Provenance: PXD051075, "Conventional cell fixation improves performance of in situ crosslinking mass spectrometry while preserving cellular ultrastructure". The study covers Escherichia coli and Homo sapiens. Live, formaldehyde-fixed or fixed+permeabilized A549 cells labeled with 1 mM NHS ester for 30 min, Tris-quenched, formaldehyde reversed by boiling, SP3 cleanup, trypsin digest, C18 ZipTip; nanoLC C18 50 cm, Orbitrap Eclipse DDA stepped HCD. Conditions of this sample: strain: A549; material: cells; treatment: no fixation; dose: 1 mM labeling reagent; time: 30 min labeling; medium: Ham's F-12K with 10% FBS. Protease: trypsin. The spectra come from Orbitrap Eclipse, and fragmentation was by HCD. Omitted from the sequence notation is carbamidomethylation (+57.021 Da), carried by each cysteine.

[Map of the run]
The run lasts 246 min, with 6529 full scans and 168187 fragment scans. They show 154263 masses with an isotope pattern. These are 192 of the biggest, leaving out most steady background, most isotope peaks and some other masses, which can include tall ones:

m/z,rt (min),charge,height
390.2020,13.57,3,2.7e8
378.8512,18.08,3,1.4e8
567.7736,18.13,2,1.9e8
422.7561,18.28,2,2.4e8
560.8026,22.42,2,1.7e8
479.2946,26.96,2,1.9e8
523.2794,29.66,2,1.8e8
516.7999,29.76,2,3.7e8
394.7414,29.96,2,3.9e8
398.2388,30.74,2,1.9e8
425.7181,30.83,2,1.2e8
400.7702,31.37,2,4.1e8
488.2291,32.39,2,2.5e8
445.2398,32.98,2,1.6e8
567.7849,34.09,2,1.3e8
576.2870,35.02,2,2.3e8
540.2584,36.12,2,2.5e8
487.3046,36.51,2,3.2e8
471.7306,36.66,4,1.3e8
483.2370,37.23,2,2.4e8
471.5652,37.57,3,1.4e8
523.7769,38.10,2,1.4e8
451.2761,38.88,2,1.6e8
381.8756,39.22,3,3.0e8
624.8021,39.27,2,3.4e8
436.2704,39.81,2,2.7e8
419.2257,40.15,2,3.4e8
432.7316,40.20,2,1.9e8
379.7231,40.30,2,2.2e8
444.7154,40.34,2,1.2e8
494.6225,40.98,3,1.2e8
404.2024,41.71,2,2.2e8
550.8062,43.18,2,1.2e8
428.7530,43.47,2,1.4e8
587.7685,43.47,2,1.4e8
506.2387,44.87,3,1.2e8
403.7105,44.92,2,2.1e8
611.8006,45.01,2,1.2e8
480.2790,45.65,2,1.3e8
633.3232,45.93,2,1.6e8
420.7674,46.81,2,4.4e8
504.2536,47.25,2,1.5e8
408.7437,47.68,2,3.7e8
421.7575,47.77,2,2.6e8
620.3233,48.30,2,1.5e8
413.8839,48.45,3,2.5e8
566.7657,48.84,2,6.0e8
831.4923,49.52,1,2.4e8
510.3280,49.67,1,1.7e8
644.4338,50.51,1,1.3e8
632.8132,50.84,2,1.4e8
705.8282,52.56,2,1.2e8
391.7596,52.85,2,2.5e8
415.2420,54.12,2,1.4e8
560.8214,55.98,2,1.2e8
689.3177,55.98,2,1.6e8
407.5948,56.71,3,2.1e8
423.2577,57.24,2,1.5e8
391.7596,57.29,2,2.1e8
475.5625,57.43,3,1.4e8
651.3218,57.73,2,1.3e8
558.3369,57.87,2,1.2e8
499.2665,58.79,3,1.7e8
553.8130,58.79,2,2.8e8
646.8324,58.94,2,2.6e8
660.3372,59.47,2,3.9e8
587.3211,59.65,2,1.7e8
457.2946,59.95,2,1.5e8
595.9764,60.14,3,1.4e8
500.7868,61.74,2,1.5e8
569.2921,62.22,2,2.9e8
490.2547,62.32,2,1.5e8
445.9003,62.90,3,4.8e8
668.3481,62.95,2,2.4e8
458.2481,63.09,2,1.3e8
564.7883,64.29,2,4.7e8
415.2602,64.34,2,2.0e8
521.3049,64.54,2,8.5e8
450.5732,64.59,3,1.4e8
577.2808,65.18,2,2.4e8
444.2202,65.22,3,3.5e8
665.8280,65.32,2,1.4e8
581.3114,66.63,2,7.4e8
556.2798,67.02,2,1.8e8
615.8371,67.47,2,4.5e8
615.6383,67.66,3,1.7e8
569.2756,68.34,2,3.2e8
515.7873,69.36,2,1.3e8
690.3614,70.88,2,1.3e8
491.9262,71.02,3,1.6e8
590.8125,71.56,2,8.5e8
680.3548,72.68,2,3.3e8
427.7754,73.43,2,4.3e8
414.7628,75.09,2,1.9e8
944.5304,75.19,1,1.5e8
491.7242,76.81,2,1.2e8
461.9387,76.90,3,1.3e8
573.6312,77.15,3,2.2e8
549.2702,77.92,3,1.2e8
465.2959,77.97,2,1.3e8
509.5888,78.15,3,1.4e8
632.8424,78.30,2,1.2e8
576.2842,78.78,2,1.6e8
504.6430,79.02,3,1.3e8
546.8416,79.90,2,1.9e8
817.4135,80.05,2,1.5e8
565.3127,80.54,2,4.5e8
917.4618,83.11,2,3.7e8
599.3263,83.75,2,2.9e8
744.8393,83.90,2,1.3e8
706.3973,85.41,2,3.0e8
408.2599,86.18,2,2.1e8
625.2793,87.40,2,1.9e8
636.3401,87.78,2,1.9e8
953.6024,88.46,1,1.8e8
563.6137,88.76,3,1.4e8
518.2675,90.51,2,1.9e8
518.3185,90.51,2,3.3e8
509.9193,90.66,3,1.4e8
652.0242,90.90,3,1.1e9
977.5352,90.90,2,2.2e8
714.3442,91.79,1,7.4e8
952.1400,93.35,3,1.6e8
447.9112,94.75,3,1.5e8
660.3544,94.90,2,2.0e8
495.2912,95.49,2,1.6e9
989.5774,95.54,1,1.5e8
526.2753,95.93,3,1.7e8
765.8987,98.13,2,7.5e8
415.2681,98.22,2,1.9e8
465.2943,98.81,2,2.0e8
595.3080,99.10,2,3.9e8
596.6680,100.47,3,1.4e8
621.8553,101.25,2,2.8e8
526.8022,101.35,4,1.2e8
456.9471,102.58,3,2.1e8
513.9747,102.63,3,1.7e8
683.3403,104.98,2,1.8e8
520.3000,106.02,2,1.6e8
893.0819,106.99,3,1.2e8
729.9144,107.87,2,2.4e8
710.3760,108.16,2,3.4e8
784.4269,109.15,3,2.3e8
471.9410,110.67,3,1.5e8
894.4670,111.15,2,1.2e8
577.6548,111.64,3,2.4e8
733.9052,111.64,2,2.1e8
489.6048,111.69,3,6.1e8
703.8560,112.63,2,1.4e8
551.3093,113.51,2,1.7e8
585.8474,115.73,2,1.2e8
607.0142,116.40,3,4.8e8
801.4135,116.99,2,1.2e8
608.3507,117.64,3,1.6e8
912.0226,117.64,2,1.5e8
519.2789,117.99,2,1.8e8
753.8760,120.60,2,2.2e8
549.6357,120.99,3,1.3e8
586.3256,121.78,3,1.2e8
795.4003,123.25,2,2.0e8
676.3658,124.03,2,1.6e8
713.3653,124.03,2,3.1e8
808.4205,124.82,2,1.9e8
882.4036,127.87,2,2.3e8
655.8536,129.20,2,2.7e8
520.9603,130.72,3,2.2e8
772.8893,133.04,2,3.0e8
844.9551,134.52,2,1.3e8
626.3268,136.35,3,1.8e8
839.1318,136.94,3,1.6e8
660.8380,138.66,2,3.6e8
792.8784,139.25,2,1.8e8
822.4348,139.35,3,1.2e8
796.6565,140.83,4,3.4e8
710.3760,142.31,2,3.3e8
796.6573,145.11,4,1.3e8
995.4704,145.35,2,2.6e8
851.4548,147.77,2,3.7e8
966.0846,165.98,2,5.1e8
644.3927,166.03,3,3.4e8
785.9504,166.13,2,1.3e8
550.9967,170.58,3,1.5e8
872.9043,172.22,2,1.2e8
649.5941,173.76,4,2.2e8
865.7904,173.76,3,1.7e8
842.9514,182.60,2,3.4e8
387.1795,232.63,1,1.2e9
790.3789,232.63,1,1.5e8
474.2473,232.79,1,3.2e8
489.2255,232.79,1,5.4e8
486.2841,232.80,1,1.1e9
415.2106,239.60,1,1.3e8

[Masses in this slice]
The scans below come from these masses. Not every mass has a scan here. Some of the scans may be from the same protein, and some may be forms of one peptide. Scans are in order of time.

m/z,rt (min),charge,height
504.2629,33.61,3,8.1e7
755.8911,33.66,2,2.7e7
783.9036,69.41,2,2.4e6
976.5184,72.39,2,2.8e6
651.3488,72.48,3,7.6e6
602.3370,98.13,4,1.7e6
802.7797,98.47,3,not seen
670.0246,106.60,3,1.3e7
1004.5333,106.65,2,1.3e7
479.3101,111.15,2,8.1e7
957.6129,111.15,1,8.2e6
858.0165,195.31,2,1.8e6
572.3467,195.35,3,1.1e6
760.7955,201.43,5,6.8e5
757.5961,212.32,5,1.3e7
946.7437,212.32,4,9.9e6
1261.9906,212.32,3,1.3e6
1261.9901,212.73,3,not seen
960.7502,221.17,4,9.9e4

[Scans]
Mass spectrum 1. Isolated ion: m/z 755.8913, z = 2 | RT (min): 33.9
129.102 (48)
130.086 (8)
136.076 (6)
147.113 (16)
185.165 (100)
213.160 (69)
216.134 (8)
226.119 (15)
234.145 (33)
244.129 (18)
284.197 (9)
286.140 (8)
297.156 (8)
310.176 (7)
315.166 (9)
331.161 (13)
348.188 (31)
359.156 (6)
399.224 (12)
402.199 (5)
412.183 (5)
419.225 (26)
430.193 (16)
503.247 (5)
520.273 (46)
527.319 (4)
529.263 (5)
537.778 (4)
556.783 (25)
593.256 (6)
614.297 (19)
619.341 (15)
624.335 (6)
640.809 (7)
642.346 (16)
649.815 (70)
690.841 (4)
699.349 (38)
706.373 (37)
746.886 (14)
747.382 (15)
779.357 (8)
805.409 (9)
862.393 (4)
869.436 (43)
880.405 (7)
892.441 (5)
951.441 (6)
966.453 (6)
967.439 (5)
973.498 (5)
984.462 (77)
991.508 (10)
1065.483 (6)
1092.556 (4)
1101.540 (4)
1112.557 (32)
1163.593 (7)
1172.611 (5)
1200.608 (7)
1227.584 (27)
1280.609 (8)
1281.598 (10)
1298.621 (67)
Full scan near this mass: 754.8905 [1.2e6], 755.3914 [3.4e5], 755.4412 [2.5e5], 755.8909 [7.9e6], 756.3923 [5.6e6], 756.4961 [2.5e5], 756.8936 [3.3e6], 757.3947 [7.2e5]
Best candidate: IVADKDYSVTANSK
ID confidence: 99%
Protein: L-lactate dehydrogenase B chain (LDHB, P07195)
Assigned peaks: 129.102 = y1-H2O; 130.086 = y1-NH3; 136.076 = immonium Y; 147.113 = y1; 185.165 = a2; 213.160 = b2; 216.134 = y2-H2O; 234.145 = y2; 244.129 = internal DK; 284.197 = b3; 286.140 = internal VAD; 315.166 = internal ADK; 331.161 = y3-NH3; 348.188 = y3; 359.156 = internal DKD; 399.224 = b4; 402.199 = y4-NH3; 419.225 = y4; 430.193 = internal ADKD; 503.247 = y5-NH3; 520.273 = y5; 527.319 = b5; 537.778 = b10-H2O++; 556.783 = y10++; 614.297 = y11++; 619.341 = y6; 624.335 = b6-H2O; 640.809 = y12-H2O++; 642.346 = b6; 649.815 = y12++; 690.841 = y13-NH3++; 699.349 = y13++; 706.373 = y7; 746.886 = precursor-H2O++; 747.382 = precursor-NH3++; 805.409 = b7; 869.436 = y8; 892.441 = b8; 966.453 = y9-H2O; 967.439 = y9-NH3; 973.498 = b9-H2O; 984.462 = y9; 991.508 = b9; 1092.556 = b10; 1112.557 = y10; 1163.593 = b11; 1227.584 = y11; 1280.609 = y12-H2O; 1281.598 = y12-NH3; 1298.621 = y12

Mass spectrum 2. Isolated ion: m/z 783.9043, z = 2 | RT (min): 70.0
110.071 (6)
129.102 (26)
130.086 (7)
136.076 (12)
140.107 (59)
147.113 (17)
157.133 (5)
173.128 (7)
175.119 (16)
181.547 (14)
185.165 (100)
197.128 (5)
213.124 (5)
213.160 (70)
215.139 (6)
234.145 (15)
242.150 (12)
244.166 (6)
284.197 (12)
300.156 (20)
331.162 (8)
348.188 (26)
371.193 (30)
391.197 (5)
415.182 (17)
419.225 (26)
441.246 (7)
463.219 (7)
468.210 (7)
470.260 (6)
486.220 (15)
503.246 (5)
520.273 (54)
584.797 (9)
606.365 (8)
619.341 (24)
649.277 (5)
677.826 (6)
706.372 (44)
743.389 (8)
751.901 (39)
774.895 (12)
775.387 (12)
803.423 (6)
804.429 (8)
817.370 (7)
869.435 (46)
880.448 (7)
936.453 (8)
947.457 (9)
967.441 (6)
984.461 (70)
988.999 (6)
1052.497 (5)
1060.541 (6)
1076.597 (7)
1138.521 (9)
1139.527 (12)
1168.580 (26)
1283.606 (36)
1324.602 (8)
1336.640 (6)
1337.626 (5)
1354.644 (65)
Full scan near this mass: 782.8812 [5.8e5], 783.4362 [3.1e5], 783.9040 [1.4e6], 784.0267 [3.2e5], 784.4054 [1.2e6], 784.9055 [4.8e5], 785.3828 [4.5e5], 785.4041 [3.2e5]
Relative to scan 1, the neutral mass is about 56.03 Da heavier. Shared peaks include scan 1's y2, y3, y4, y5, y6, y7, y8 and y9. Moved by the same mass, divided by the ion's charge: scan 1's y10 to 1168.580, y10++ to 584.797, y11 to 1283.606, y12 to 1354.644, y12++ to 677.826.
Best candidate: IVADK(prop)DYSVTANSK
ID confidence: 90%
Protein: L-lactate dehydrogenase B chain (LDHB, P07195)
Assigned peaks: 129.102 = y1-H2O; 130.086 = y1-NH3; 136.076 = immonium Y; 147.113 = y1; 185.165 = a2; 213.160 = b2; 234.145 = y2; 284.197 = b3; 300.156 = internal DK(prop); 331.162 = y3-NH3; 348.188 = y3; 371.193 = internal ADK(prop); 415.182 = internal DK(prop)D; 419.225 = y4; 463.219 = internal K(prop)DY; 470.260 = internal VADK(prop); 486.220 = internal ADK(prop)D; 503.246 = y5-NH3; 520.273 = y5; 584.797 = y10++; 619.341 = y6; 677.826 = y12++; 706.372 = y7; 774.895 = precursor-H2O++; 775.387 = precursor-NH3++; 869.435 = y8; 967.441 = y9-NH3; 984.461 = y9; 1168.580 = y10; 1283.606 = y11; 1336.640 = y12-H2O; 1337.626 = y12-NH3; 1354.644 = y12

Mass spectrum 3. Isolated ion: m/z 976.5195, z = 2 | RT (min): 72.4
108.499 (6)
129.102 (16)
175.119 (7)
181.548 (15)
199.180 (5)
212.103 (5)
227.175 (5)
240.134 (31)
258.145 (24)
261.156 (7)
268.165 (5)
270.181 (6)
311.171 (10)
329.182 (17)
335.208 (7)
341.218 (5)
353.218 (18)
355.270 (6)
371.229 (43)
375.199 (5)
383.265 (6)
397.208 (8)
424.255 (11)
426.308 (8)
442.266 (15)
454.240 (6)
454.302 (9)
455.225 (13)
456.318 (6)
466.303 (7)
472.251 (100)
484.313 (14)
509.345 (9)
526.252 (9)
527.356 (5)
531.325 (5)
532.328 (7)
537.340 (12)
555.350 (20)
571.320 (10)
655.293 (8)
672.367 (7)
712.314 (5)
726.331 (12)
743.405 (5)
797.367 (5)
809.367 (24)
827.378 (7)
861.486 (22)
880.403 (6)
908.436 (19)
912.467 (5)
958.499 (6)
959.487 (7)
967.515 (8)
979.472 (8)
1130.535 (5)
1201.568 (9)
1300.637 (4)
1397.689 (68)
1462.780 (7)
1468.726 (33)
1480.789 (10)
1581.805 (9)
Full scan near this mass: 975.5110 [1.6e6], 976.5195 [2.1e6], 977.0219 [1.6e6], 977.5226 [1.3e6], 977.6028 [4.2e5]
Best candidate: EKLIAPVAEEEATVPNNK
ID confidence: 99%
Protein: L-lactate dehydrogenase B chain (LDHB, P07195)
Assigned peaks: 129.102 = y1-H2O; 199.180 = internal LI-CO; 212.103 = internal PN; 227.175 = internal LI; 240.134 = b2-H2O; 258.145 = b2; 261.156 = y2; 268.165 = internal APV; 311.171 = internal VPN; 353.218 = b3-H2O; 355.270 = internal KLI; 371.229 = b3; 375.199 = y3; 397.208 = internal PVAE; 426.308 = internal KLIA; 454.240 = y4-H2O; 455.225 = y4-NH3; 456.318 = a4; 466.303 = b4-H2O; 472.251 = y4; 484.313 = b4; 526.252 = internal PVAEE; 527.356 = a5; 537.340 = b5-H2O; 555.350 = b5; 571.320 = y5; 655.293 = internal PVAEEE; 672.367 = y6; 743.405 = y7; 967.515 = precursor-H2O++; 1130.535 = y10; 1201.568 = y11; 1300.637 = y12; 1397.689 = y13; 1462.780 = b14-H2O; 1468.726 = y14; 1480.789 = b14; 1581.805 = y15

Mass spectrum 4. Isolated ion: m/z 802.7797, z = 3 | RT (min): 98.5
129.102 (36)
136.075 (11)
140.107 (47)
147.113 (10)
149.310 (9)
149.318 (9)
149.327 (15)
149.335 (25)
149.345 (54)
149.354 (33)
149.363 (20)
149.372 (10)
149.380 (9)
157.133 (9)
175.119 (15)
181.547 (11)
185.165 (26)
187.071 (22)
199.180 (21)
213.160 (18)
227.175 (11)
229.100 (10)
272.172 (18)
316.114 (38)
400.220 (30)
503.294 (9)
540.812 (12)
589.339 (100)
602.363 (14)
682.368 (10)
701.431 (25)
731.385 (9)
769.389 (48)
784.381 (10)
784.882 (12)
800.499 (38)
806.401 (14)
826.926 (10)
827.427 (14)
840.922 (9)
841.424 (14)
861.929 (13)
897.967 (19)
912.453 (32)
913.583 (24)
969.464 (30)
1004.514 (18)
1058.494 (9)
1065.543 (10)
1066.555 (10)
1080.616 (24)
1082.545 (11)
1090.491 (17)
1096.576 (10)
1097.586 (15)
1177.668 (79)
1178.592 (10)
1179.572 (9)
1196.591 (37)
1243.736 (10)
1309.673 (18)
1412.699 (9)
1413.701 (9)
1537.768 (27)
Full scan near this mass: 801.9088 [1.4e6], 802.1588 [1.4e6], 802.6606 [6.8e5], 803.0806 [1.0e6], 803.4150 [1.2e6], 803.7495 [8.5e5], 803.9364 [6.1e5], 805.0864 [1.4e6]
Relative to scan 1, this peptide measures about 895.55 Da heavier. The peaks in common include that scan's b2. Shifted by that mass, divided by the ion's charge: scan 1's y3 to 1243.736 (y12 here), y12++ to 1097.586 (y21++ here).
Best candidate: IVADKDYSVTAN(deam)SKIVVVTAGVR
ID confidence: 80%
Protein: L-lactate dehydrogenase B chain (LDHB, P07195), if the peptide is right
Assigned peaks: 136.075 = immonium Y; 175.119 = y1; 185.165 = a2; 213.160 = b2; 503.294 = y5; 602.363 = y6; 701.431 = y7; 800.499 = y8; 913.583 = y9; 1097.586 = y21++; 1243.736 = y12

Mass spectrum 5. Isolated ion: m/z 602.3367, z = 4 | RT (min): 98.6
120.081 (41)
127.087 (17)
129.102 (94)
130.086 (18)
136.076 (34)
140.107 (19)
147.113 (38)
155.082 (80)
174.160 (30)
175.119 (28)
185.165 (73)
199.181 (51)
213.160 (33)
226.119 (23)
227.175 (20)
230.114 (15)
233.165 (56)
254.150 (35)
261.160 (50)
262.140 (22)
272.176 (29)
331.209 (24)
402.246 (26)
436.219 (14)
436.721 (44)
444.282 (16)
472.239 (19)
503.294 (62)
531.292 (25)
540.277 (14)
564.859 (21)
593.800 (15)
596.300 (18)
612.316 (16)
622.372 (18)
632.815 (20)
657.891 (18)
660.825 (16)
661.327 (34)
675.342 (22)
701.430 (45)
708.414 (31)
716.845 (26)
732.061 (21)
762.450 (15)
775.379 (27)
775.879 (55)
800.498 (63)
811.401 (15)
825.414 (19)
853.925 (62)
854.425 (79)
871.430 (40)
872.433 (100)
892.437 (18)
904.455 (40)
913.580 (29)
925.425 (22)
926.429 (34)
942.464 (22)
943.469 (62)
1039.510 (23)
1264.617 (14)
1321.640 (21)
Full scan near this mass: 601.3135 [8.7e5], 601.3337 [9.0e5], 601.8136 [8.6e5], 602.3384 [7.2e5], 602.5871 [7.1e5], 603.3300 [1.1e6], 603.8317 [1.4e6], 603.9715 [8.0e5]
Best candidate: IVADKDYSVTAN(deam)SKIVVVTAGVR
ID confidence: 99%
Protein: L-lactate dehydrogenase B chain (LDHB, P07195)
Assigned peaks: 136.076 = immonium Y; 175.119 = y1; 185.165 = a2; 213.160 = b2; 230.114 = internal TAG; 331.209 = y3; 402.246 = y4; 503.294 = y5; 564.859 = y11++; 622.372 = y12++; 657.891 = y13++; 701.430 = y7; 708.414 = y14++; 732.061 = y21+++; 800.498 = y8; 892.437 = b8; 913.580 = y9

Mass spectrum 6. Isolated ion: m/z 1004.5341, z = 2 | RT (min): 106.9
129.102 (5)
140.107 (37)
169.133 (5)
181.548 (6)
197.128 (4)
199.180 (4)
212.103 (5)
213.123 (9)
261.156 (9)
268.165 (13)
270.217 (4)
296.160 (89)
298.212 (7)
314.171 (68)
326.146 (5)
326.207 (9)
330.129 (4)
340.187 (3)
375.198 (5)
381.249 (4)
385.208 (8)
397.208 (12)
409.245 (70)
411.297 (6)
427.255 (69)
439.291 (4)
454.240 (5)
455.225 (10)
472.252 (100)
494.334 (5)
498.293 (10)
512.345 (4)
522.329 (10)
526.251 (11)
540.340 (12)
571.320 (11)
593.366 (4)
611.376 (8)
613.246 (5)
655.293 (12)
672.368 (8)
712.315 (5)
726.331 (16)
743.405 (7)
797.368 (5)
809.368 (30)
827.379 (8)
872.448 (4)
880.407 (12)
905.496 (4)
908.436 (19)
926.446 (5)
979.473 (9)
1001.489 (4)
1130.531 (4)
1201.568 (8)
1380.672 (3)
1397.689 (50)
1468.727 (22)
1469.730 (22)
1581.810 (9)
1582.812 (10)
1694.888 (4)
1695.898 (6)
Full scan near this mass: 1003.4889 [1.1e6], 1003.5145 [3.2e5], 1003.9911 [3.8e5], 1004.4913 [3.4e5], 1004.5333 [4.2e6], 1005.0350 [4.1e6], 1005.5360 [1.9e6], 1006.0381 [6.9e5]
Relative to scan 3, this peptide measures about 56.03 Da heavier. Shared peaks include scan 3's y5, y6, y7, y10, y11, y13, y14 and y15. Shifted by that mass: that scan's b2 to 314.171, b3 to 427.255, b4 to 540.340, b5 to 611.376.
Best candidate: EK(prop)LIAPVAEEEATVPNNK
ID confidence: 90%
Protein: L-lactate dehydrogenase B chain (LDHB, P07195)
Assigned peaks: 129.102 = y1-H2O; 169.133 = internal PV-CO; 197.128 = internal PV; 212.103 = internal PN; 261.156 = y2; 268.165 = internal APV; 270.217 = internal K(prop)L-CO; 296.160 = b2-H2O; 298.212 = internal K(prop)L; 314.171 = b2; 326.146 = internal PNN; 330.129 = internal AEE; 375.198 = y3; 381.249 = internal IAPV; 397.208 = internal PVAE; 409.245 = b3-H2O; 411.297 = internal K(prop)LI; 427.255 = b3; 454.240 = y4-H2O; 455.225 = y4-NH3; 472.252 = y4; 512.345 = a4; 522.329 = b4-H2O; 526.251 = internal PVAEE; 540.340 = b4; 571.320 = y5; 593.366 = b5-H2O; 611.376 = b5; 655.293 = internal PVAEEE; 672.368 = y6; 743.405 = y7; 872.448 = y8; 1001.489 = y9; 1130.531 = y10; 1201.568 = y11; 1380.672 = y13-NH3; 1397.689 = y13; 1468.727 = y14; 1469.730 = y14 isotope; 1581.810 = y15; 1582.812 = y15 isotope; 1694.888 = y16; 1695.898 = y16 isotope

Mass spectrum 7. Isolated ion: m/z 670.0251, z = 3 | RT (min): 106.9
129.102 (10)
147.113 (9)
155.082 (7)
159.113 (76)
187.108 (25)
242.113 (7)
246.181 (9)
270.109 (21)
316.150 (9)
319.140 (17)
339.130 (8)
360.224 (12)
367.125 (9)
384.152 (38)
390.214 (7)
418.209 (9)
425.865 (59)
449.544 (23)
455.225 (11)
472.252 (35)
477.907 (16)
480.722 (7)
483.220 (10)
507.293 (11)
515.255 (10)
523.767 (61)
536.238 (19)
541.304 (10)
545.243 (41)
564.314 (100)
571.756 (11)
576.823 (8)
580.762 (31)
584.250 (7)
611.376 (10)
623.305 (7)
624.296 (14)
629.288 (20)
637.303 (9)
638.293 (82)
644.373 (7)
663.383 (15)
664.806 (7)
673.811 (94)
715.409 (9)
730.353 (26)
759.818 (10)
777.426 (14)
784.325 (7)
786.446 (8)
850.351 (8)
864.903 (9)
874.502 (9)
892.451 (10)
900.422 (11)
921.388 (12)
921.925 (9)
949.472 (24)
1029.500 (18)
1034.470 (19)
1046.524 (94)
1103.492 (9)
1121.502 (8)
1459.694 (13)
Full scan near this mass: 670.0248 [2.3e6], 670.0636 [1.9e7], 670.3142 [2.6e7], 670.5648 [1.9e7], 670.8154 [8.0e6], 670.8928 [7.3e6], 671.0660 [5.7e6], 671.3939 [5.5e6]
Best candidate: EK(prop)LIAPVAEEEATVPNNK
ID confidence: 40%
Protein: L-lactate dehydrogenase B chain (LDHB, P07195), if the peptide is right
Assigned peaks: 129.102 = y1-H2O; 147.113 = y1; 455.225 = y4-NH3; 472.252 = y4; 611.376 = b5

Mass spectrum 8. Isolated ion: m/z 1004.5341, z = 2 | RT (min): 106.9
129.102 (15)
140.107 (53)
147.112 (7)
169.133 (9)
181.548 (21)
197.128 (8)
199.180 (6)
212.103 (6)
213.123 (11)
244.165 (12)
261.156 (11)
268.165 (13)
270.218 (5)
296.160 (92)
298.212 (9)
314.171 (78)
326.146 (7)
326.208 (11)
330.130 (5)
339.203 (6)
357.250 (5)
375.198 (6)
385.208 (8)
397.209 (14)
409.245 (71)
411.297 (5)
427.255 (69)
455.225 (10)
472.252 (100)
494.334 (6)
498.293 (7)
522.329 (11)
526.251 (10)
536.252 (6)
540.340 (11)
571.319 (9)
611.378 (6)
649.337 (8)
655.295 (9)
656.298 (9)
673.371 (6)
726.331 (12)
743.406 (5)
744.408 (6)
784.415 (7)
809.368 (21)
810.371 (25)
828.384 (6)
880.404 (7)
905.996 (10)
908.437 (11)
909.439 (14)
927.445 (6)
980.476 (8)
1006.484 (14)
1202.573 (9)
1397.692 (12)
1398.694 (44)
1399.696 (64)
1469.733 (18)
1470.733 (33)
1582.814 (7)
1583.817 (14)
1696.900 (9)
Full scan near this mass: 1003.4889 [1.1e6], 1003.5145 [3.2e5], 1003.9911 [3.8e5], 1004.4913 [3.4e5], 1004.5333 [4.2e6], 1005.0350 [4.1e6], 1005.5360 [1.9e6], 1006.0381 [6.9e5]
Same precursor as scan 6 and at about the same time. The peaks in common include scan 6's b4, b5, y2, y3, y4, y5, y7 and y13.
Best candidate: EK(prop)LIAPVAEEEATVPNNK
ID confidence: 90%
Protein: L-lactate dehydrogenase B chain (LDHB, P07195)
Assigned peaks: 129.102 = y1-H2O; 147.112 = y1; 169.133 = internal PV-CO; 197.128 = internal PV; 212.103 = internal PN; 261.156 = y2; 268.165 = internal APV; 270.218 = internal K(prop)L-CO; 296.160 = b2-H2O; 298.212 = internal K(prop)L; 314.171 = b2; 326.146 = internal PNN; 330.130 = internal AEE; 339.203 = internal APVA; 375.198 = y3; 397.209 = internal PVAE; 409.245 = b3-H2O; 411.297 = internal K(prop)LI; 427.255 = b3; 455.225 = y4-NH3; 472.252 = y4; 522.329 = b4-H2O; 526.251 = internal PVAEE; 540.340 = b4; 571.319 = y5; 611.378 = b5; 655.295 = internal PVAEEE; 743.406 = y7; 1397.692 = y13

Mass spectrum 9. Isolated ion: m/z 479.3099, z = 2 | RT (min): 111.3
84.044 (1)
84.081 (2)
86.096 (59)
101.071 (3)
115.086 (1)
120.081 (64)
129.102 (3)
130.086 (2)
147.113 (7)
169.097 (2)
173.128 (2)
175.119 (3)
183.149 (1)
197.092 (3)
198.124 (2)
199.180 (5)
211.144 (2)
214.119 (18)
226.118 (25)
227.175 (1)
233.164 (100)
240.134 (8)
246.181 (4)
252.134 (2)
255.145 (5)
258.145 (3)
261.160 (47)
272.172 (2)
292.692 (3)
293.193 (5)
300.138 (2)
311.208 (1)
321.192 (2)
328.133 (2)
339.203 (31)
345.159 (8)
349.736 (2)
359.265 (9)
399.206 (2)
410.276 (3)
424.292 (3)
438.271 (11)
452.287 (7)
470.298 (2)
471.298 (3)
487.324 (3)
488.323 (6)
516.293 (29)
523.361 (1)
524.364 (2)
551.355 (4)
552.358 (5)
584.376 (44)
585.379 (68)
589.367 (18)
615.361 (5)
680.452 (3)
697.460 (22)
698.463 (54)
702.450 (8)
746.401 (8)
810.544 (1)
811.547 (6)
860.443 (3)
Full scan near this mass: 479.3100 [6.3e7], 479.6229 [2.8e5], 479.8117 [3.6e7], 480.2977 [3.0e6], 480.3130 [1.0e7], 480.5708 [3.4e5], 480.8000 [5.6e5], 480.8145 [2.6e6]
Best candidate: FIIPQIVK
ID confidence: 99%
Protein: L-lactate dehydrogenase B chain (LDHB, P07195)
Assigned peaks: 84.044 = immonium Q-NH3; 84.081 = immonium K-NH3; 86.096 = immonium L/I; 101.071 = immonium Q; 120.081 = immonium F; 129.102 = y1-H2O; 130.086 = y1-NH3; 147.113 = y1; 183.149 = internal IP-CO; 198.124 = internal PQ-CO; 199.180 = internal II-CO; 211.144 = internal IP; 226.118 = internal PQ; 227.175 = internal II; 233.164 = a2; 246.181 = y2; 261.160 = b2; 292.692 = y5++; 339.203 = internal IPQ; 359.265 = y3; 438.271 = internal PQIV; 452.287 = internal IIPQ; 471.298 = b4; 487.324 = y4; 584.376 = y5; 697.460 = y6; 810.544 = y7
Probably co-isolated: GSLITSLLR (2+), giving 175.119 = y1; 258.145 = b3; 488.323 = y4; 589.367 = y5; 702.450 = y6

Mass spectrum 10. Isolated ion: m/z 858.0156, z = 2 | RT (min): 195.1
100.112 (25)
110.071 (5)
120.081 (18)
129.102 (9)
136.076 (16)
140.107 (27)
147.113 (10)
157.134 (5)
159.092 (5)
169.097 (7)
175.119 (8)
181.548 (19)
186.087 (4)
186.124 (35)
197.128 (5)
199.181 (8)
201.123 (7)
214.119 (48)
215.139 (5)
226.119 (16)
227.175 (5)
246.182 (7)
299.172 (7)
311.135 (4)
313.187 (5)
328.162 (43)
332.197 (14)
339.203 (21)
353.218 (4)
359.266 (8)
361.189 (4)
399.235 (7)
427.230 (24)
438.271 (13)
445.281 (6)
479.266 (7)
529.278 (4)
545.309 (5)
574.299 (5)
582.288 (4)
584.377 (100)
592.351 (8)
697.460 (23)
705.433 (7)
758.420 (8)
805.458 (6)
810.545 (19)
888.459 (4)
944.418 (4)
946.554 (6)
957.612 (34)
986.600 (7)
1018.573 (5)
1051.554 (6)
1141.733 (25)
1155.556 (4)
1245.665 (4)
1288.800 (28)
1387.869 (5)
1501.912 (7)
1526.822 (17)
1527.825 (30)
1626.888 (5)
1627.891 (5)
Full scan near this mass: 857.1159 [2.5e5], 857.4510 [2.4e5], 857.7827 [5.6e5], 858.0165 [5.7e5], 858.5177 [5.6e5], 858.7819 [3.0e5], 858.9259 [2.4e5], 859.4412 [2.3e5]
Compared with scan 9, this peptide measures about 757.41 Da heavier. The peaks in common include that scan's y1, y2, y3, y5, y6 and y7. Moved by the same mass: scan 9's b2 to 1018.573 (b8 here).
Best candidate: NVNVFK(prop)FIIPQIVK
ID confidence: 90%
Protein: L-lactate dehydrogenase B chain (LDHB, P07195)
Assigned peaks: 120.081 = immonium F; 129.102 = y1-H2O; 147.113 = y1; 186.124 = a2; 199.181 = internal II-CO; 214.119 = b2; 226.119 = internal PQ; 227.175 = internal II; 246.182 = y2; 311.135 = b3-NH3; 313.187 = internal VNV; 328.162 = b3; 332.197 = internal FK(prop); 339.203 = internal IPQ; 359.266 = y3; 361.189 = internal NVF; 399.235 = a4; 427.230 = b4; 438.271 = internal PQIV; 445.281 = internal K(prop)FI; 479.266 = internal FK(prop)F; 545.309 = internal NVFK(prop); 574.299 = b5; 584.377 = y5; 592.351 = internal FK(prop)FI; 697.460 = y6; 758.420 = b6; 810.545 = y7; 888.459 = b7-NH3; 957.612 = y8; 1018.573 = b8; 1141.733 = y9; 1288.800 = y10; 1387.869 = y11; 1501.912 = y12

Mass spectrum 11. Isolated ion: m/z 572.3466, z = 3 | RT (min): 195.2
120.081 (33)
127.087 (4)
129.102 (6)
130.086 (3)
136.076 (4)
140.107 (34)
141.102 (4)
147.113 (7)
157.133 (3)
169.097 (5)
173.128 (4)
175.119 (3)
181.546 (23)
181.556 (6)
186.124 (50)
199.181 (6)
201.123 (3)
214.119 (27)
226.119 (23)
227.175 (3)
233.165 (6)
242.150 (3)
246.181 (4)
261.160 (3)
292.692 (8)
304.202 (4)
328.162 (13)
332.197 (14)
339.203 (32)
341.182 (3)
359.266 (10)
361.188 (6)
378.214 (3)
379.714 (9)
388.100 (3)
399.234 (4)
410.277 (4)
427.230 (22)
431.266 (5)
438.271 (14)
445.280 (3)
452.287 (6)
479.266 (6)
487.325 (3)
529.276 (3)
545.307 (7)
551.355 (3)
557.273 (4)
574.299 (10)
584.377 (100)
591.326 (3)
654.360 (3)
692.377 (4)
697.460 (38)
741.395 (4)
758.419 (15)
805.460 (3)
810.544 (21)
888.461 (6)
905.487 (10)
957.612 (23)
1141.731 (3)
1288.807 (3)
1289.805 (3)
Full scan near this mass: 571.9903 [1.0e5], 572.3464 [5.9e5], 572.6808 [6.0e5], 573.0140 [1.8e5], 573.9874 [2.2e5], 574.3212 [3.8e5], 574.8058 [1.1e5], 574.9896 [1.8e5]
The same neutral mass as scan 10, at another charge and at about the same time. Shared peaks include that scan's y2, y3, y5, y6, y7, y8, y9 and y10.
Best candidate: NVNVFK(prop)FIIPQIVK
ID confidence: 90%
Protein: L-lactate dehydrogenase B chain (LDHB, P07195)
Assigned peaks: 120.081 = immonium F; 129.102 = y1-H2O; 130.086 = y1-NH3; 147.113 = y1; 186.124 = a2; 199.181 = internal II-CO; 214.119 = b2; 226.119 = internal PQ; 227.175 = internal II; 233.165 = internal FI-CO; 242.150 = internal QI; 246.181 = y2; 261.160 = internal FI; 292.692 = y5++; 304.202 = internal FK(prop)-CO; 328.162 = b3; 332.197 = internal FK(prop); 339.203 = internal IPQ; 359.266 = y3; 361.188 = internal NVF; 379.714 = b6++; 399.234 = a4; 427.230 = b4; 431.266 = internal VFK(prop); 438.271 = internal PQIV; 445.280 = internal K(prop)FI; 452.287 = internal IIPQ; 479.266 = internal FK(prop)F; 487.325 = y4; 545.307 = internal NVFK(prop); 557.273 = b5-NH3; 574.299 = b5; 584.377 = y5; 697.460 = y6; 741.395 = b6-NH3; 758.419 = b6; 810.544 = y7; 888.461 = b7-NH3; 905.487 = b7; 957.612 = y8; 1141.731 = y9; 1288.807 = y10; 1289.805 = y10 isotope

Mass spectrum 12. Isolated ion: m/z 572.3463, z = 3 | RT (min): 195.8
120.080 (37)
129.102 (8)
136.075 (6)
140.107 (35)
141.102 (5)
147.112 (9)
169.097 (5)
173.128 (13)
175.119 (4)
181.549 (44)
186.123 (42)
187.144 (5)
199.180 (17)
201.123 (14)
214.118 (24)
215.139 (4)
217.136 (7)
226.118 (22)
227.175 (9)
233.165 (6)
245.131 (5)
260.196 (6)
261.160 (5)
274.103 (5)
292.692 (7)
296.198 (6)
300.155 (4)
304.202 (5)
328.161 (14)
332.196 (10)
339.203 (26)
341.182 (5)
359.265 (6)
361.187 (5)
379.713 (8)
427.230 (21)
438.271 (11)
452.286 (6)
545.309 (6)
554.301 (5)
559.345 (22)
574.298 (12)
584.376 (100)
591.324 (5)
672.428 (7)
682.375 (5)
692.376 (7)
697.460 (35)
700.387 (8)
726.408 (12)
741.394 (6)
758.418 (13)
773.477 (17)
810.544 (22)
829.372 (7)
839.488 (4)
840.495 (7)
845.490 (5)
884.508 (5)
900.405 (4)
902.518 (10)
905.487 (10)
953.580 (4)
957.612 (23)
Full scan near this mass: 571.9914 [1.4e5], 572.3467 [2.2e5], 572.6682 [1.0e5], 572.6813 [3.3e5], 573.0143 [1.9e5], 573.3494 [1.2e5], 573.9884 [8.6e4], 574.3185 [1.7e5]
Same neutral mass as scan 10, in a different charge state. Recurring here: that scan's b5, b6, y1, y3, y5, y6, y7 and y8.
Best candidate: NVNVFK(prop)FIIPQIVK
ID confidence: 90%
Protein: L-lactate dehydrogenase B chain (LDHB, P07195)
Assigned peaks: 120.080 = immonium F; 129.102 = y1-H2O; 147.112 = y1; 186.123 = a2; 199.180 = internal II-CO; 214.118 = b2; 226.118 = internal PQ; 227.175 = internal II; 233.165 = internal FI-CO; 261.160 = internal FI; 292.692 = y5++; 304.202 = internal FK(prop)-CO; 328.161 = b3; 332.196 = internal FK(prop); 339.203 = internal IPQ; 359.265 = y3; 361.187 = internal NVF; 379.713 = b6++; 427.230 = b4; 438.271 = internal PQIV; 452.286 = internal IIPQ; 545.309 = internal NVFK(prop); 574.298 = b5; 584.376 = y5; 697.460 = y6; 741.394 = b6-NH3; 758.418 = b6; 810.544 = y7; 905.487 = b7; 957.612 = y8

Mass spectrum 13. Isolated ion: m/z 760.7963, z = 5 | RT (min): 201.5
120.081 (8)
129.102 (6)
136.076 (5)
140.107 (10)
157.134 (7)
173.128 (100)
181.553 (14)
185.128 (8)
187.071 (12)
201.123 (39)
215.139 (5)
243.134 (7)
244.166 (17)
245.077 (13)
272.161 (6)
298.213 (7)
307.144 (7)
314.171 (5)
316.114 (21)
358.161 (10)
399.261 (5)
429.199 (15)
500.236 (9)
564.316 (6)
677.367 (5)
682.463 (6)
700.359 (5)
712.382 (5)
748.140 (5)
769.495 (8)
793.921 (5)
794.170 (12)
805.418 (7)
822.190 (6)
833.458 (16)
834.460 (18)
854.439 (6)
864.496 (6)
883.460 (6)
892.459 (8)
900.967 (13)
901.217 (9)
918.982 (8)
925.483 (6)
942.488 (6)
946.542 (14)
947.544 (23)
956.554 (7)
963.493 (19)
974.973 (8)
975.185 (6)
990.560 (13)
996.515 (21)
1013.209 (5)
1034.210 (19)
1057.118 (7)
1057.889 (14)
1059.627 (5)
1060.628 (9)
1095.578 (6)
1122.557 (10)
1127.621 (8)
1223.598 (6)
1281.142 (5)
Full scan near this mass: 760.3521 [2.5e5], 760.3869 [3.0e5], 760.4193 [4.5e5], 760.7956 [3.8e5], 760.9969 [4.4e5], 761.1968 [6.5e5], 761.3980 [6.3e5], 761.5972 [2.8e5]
Best candidate: SLADELALVDVLEDKLKGEMM(ox)DLQHGSLFLQTPK
ID confidence: 45%
Alternatives: SLADELALVDVLEDKLKGEM(ox)MDLQHGSLFLQTPK [45%]
Localization is not certain.
Protein: L-lactate dehydrogenase B chain (LDHB, P07195)
Assigned peaks under the best match: 120.081 = immonium F; 129.102 = y1-H2O; 157.134 = internal LA-CO; 173.128 = a2; 185.128 = internal LA; 187.071 = internal AD; 201.123 = b2; 215.139 = internal EL-CO; 243.134 = internal EL; 244.166 = y2; 245.077 = internal DE; 272.161 = b3; 298.213 = internal LAL; 314.171 = internal ELA; 316.114 = internal ADE; 358.161 = internal DEL; 429.199 = internal LADE; 564.316 = y10++; 700.359 = b7; 854.439 = y22+++; 963.493 = y25+++; 990.560 = y9; 996.515 = y26+++; 1034.210 = y27+++; 1057.889 = y28+++; 1095.578 = y29+++; 1127.621 = y10; 1281.142 = y22++
Probably co-isolated: FGANAILGVSLAVCK (2+), giving 307.144 = y2; 677.367 = y6; 833.458 = y8; 946.542 = y9; 1059.627 = y10

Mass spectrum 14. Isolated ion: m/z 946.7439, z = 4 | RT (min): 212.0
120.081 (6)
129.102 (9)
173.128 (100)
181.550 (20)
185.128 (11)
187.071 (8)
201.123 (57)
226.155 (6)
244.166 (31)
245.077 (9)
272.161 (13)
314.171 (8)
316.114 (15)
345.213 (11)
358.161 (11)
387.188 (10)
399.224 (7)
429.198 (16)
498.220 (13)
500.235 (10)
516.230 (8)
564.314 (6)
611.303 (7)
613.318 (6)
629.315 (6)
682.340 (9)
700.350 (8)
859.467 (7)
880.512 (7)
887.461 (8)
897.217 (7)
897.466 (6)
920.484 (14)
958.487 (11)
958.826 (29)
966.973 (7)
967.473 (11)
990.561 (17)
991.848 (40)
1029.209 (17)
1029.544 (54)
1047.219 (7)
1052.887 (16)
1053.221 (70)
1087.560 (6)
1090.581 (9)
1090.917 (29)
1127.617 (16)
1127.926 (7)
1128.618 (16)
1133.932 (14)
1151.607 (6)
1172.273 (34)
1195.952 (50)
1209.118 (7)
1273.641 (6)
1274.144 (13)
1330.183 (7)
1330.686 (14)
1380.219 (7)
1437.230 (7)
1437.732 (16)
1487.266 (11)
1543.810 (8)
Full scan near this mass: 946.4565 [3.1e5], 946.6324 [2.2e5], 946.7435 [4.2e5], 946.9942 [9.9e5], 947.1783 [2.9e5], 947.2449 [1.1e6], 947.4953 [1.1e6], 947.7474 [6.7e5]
Best candidate: SLADELALVDVLEDKLKGEMMDLQHGSLFLQTPK
ID confidence: 90%
Protein: L-lactate dehydrogenase B chain (LDHB, P07195)
Assigned peaks: 120.081 = immonium F; 129.102 = y1-H2O; 173.128 = a2; 201.123 = b2; 226.155 = y2-H2O; 244.166 = y2; 272.161 = b3; 314.171 = internal ELA; 316.114 = internal ADE; 345.213 = y3; 358.161 = internal DEL; 387.188 = b4; 399.224 = internal ALVD; 429.198 = internal LADE; 498.220 = b5-H2O; 516.230 = b5; 564.314 = y10++; 611.303 = b6-H2O; 629.315 = b6; 682.340 = b7-H2O; 700.350 = b7; 990.561 = y9; 1127.617 = y10; 1128.618 = y10 isotope

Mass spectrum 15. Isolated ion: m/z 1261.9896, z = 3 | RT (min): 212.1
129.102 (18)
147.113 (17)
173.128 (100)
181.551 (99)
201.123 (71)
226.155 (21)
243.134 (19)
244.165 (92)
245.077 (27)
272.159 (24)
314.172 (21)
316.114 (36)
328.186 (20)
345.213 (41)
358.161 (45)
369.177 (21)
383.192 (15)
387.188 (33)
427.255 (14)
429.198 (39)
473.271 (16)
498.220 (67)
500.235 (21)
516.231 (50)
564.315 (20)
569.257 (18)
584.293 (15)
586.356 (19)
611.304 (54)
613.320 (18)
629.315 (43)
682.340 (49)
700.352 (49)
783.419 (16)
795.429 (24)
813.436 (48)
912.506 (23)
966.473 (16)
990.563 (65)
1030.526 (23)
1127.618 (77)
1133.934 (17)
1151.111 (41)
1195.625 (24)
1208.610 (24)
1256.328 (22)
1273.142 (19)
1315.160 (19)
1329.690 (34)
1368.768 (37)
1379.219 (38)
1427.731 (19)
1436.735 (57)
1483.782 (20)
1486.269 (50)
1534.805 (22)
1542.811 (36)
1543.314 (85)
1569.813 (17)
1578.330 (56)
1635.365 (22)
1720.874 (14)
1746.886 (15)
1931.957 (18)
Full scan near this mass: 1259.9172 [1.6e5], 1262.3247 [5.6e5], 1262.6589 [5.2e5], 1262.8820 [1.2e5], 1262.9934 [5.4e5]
The same neutral mass as scan 14, in a different charge state and at about the same time. The peaks in common include scan 14's b5, b6, b7, y2, y3, y9, y10 and y10++.
Best candidate: SLADELALVDVLEDKLKGEMMDLQHGSLFLQTPK
ID confidence: 99%
Protein: L-lactate dehydrogenase B chain (LDHB, P07195)
Assigned peaks: 129.102 = y1-H2O; 147.113 = y1; 173.128 = a2; 201.123 = b2; 226.155 = y2-H2O; 243.134 = internal EL; 244.165 = y2; 245.077 = internal DE; 272.159 = b3; 314.172 = internal ELA; 316.114 = internal ADE; 328.186 = y3-NH3; 345.213 = y3; 358.161 = internal DEL; 369.177 = b4-H2O; 387.188 = b4; 427.255 = internal ELAL; 429.198 = internal LADE; 473.271 = y4; 498.220 = b5-H2O; 516.231 = b5; 564.315 = y10++; 586.356 = y5; 611.304 = b6-H2O; 629.315 = b6; 682.340 = b7-H2O; 700.352 = b7; 795.429 = b8-H2O; 813.436 = b8; 912.506 = b9; 966.473 = y17++; 990.563 = y9; 1030.526 = y18++; 1127.618 = y10; 1208.610 = b22++; 1256.328 = precursor-NH3+++; 1273.142 = y22++; 1329.690 = y23++; 1368.768 = y12; 1379.219 = y24++; 1427.731 = y25-H2O++; 1436.735 = y25++; 1486.269 = y26++; 1542.811 = y27++; 1543.314 = y27++ isotope; 1569.813 = y28-NH3++; 1578.330 = y28++

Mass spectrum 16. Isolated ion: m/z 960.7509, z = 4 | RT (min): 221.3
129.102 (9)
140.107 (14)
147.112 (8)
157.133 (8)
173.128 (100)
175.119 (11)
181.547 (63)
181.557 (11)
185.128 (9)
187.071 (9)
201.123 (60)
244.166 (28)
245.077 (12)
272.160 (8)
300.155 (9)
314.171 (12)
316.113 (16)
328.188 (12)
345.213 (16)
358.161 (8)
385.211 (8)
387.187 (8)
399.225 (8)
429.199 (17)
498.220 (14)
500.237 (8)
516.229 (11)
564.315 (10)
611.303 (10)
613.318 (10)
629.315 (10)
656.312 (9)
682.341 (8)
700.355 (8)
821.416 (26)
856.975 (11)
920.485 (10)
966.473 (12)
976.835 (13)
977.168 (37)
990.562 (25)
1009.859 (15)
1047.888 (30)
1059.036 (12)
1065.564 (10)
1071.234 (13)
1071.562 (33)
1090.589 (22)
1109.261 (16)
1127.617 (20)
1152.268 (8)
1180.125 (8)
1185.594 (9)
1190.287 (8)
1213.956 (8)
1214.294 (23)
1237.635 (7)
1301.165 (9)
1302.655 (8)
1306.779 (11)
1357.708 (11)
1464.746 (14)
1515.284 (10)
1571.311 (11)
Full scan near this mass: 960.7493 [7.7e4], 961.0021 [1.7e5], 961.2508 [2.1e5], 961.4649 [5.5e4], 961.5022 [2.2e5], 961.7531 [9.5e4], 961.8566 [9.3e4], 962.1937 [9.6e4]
Best candidate: SLADELALVDVLEDK(prop)LKGEMMDLQHGSLFLQTPK
ID confidence: 20%
Alternatives: SLADELALVDVLEDKLK(prop)GEMMDLQHGSLFLQTPK [15%]
Localization is not certain.
Protein: L-lactate dehydrogenase B chain (LDHB, P07195), if the peptide is right
Assigned peaks under the best match: 129.102 = y1-H2O; 147.112 = y1; 157.133 = internal LA-CO; 173.128 = a2; 185.128 = internal LA; 187.071 = internal AD; 201.123 = b2; 244.166 = y2; 245.077 = internal DE; 272.160 = b3; 300.155 = internal DK(prop); 314.171 = internal ELA; 316.113 = internal ADE; 328.188 = y3-NH3; 345.213 = y3; 358.161 = internal DEL; 387.187 = b4; 399.225 = internal ALVD; 429.199 = internal EDK(prop); 498.220 = b5-H2O; 516.229 = b5; 564.315 = y10++; 611.303 = b6-H2O; 629.315 = b6; 682.341 = b7-H2O; 700.355 = b7; 966.473 = y17++; 976.835 = y25+++; 977.168 = y25+++ isotope; 990.562 = y9; 1009.859 = y26+++; 1071.234 = y28+++; 1071.562 = y28+++ isotope; 1127.617 = y10; 1190.287 = y31+++; 1213.956 = y32+++; 1214.294 = y32+++ isotope; 1301.165 = y22++; 1357.708 = y23++; 1464.746 = y25++

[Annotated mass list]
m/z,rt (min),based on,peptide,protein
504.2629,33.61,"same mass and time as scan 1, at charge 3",IVADKDYSVTANSK,LDHB
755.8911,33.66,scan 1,IVADKDYSVTANSK,LDHB
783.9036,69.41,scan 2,IVADK(prop)DYSVTANSK,LDHB
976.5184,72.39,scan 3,EKLIAPVAEEEATVPNNK,LDHB
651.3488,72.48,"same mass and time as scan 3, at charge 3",EKLIAPVAEEEATVPNNK,LDHB
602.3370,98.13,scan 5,IVADKDYSVTAN(deam)SKIVVVTAGVR,LDHB
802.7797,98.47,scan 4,IVADKDYSVTAN(deam)SKIVVVTAGVR (uncertain),"LDHB, if the peptide is right"
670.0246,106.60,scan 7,EK(prop)LIAPVAEEEATVPNNK (only a guess),"LDHB, if the peptide is right"
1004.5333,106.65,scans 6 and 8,EK(prop)LIAPVAEEEATVPNNK,LDHB
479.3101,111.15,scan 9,FIIPQIVK,LDHB
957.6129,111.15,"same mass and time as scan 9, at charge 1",FIIPQIVK,LDHB
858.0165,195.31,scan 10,NVNVFK(prop)FIIPQIVK,LDHB
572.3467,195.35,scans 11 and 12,NVNVFK(prop)FIIPQIVK,LDHB
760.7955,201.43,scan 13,SLADELALVDVLEDKLKGEMM(ox)DLQHGSLFLQTPK (site uncertain),LDHB
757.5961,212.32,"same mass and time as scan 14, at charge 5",SLADELALVDVLEDKLKGEMMDLQHGSLFLQTPK,LDHB
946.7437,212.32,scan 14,SLADELALVDVLEDKLKGEMMDLQHGSLFLQTPK,LDHB
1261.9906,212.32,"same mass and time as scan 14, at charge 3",SLADELALVDVLEDKLKGEMMDLQHGSLFLQTPK,LDHB
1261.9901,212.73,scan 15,SLADELALVDVLEDKLKGEMMDLQHGSLFLQTPK,LDHB
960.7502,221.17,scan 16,SLADELALVDVLEDK(prop)LKGEMMDLQHGSLFLQTPK (only a guess),"LDHB, if the peptide is right"

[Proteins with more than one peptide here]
- Scans 1, 2, 3, 5, 6, 8, 9, 10, 11, 12, 13, 14 and 15: 6 peptides of L-lactate dehydrogenase B chain (LDHB, P07195). These scans cover residues 6-23, 44-100 and 114-127 of its 334 residues. Scans 4, 7 and 16 may belong here too.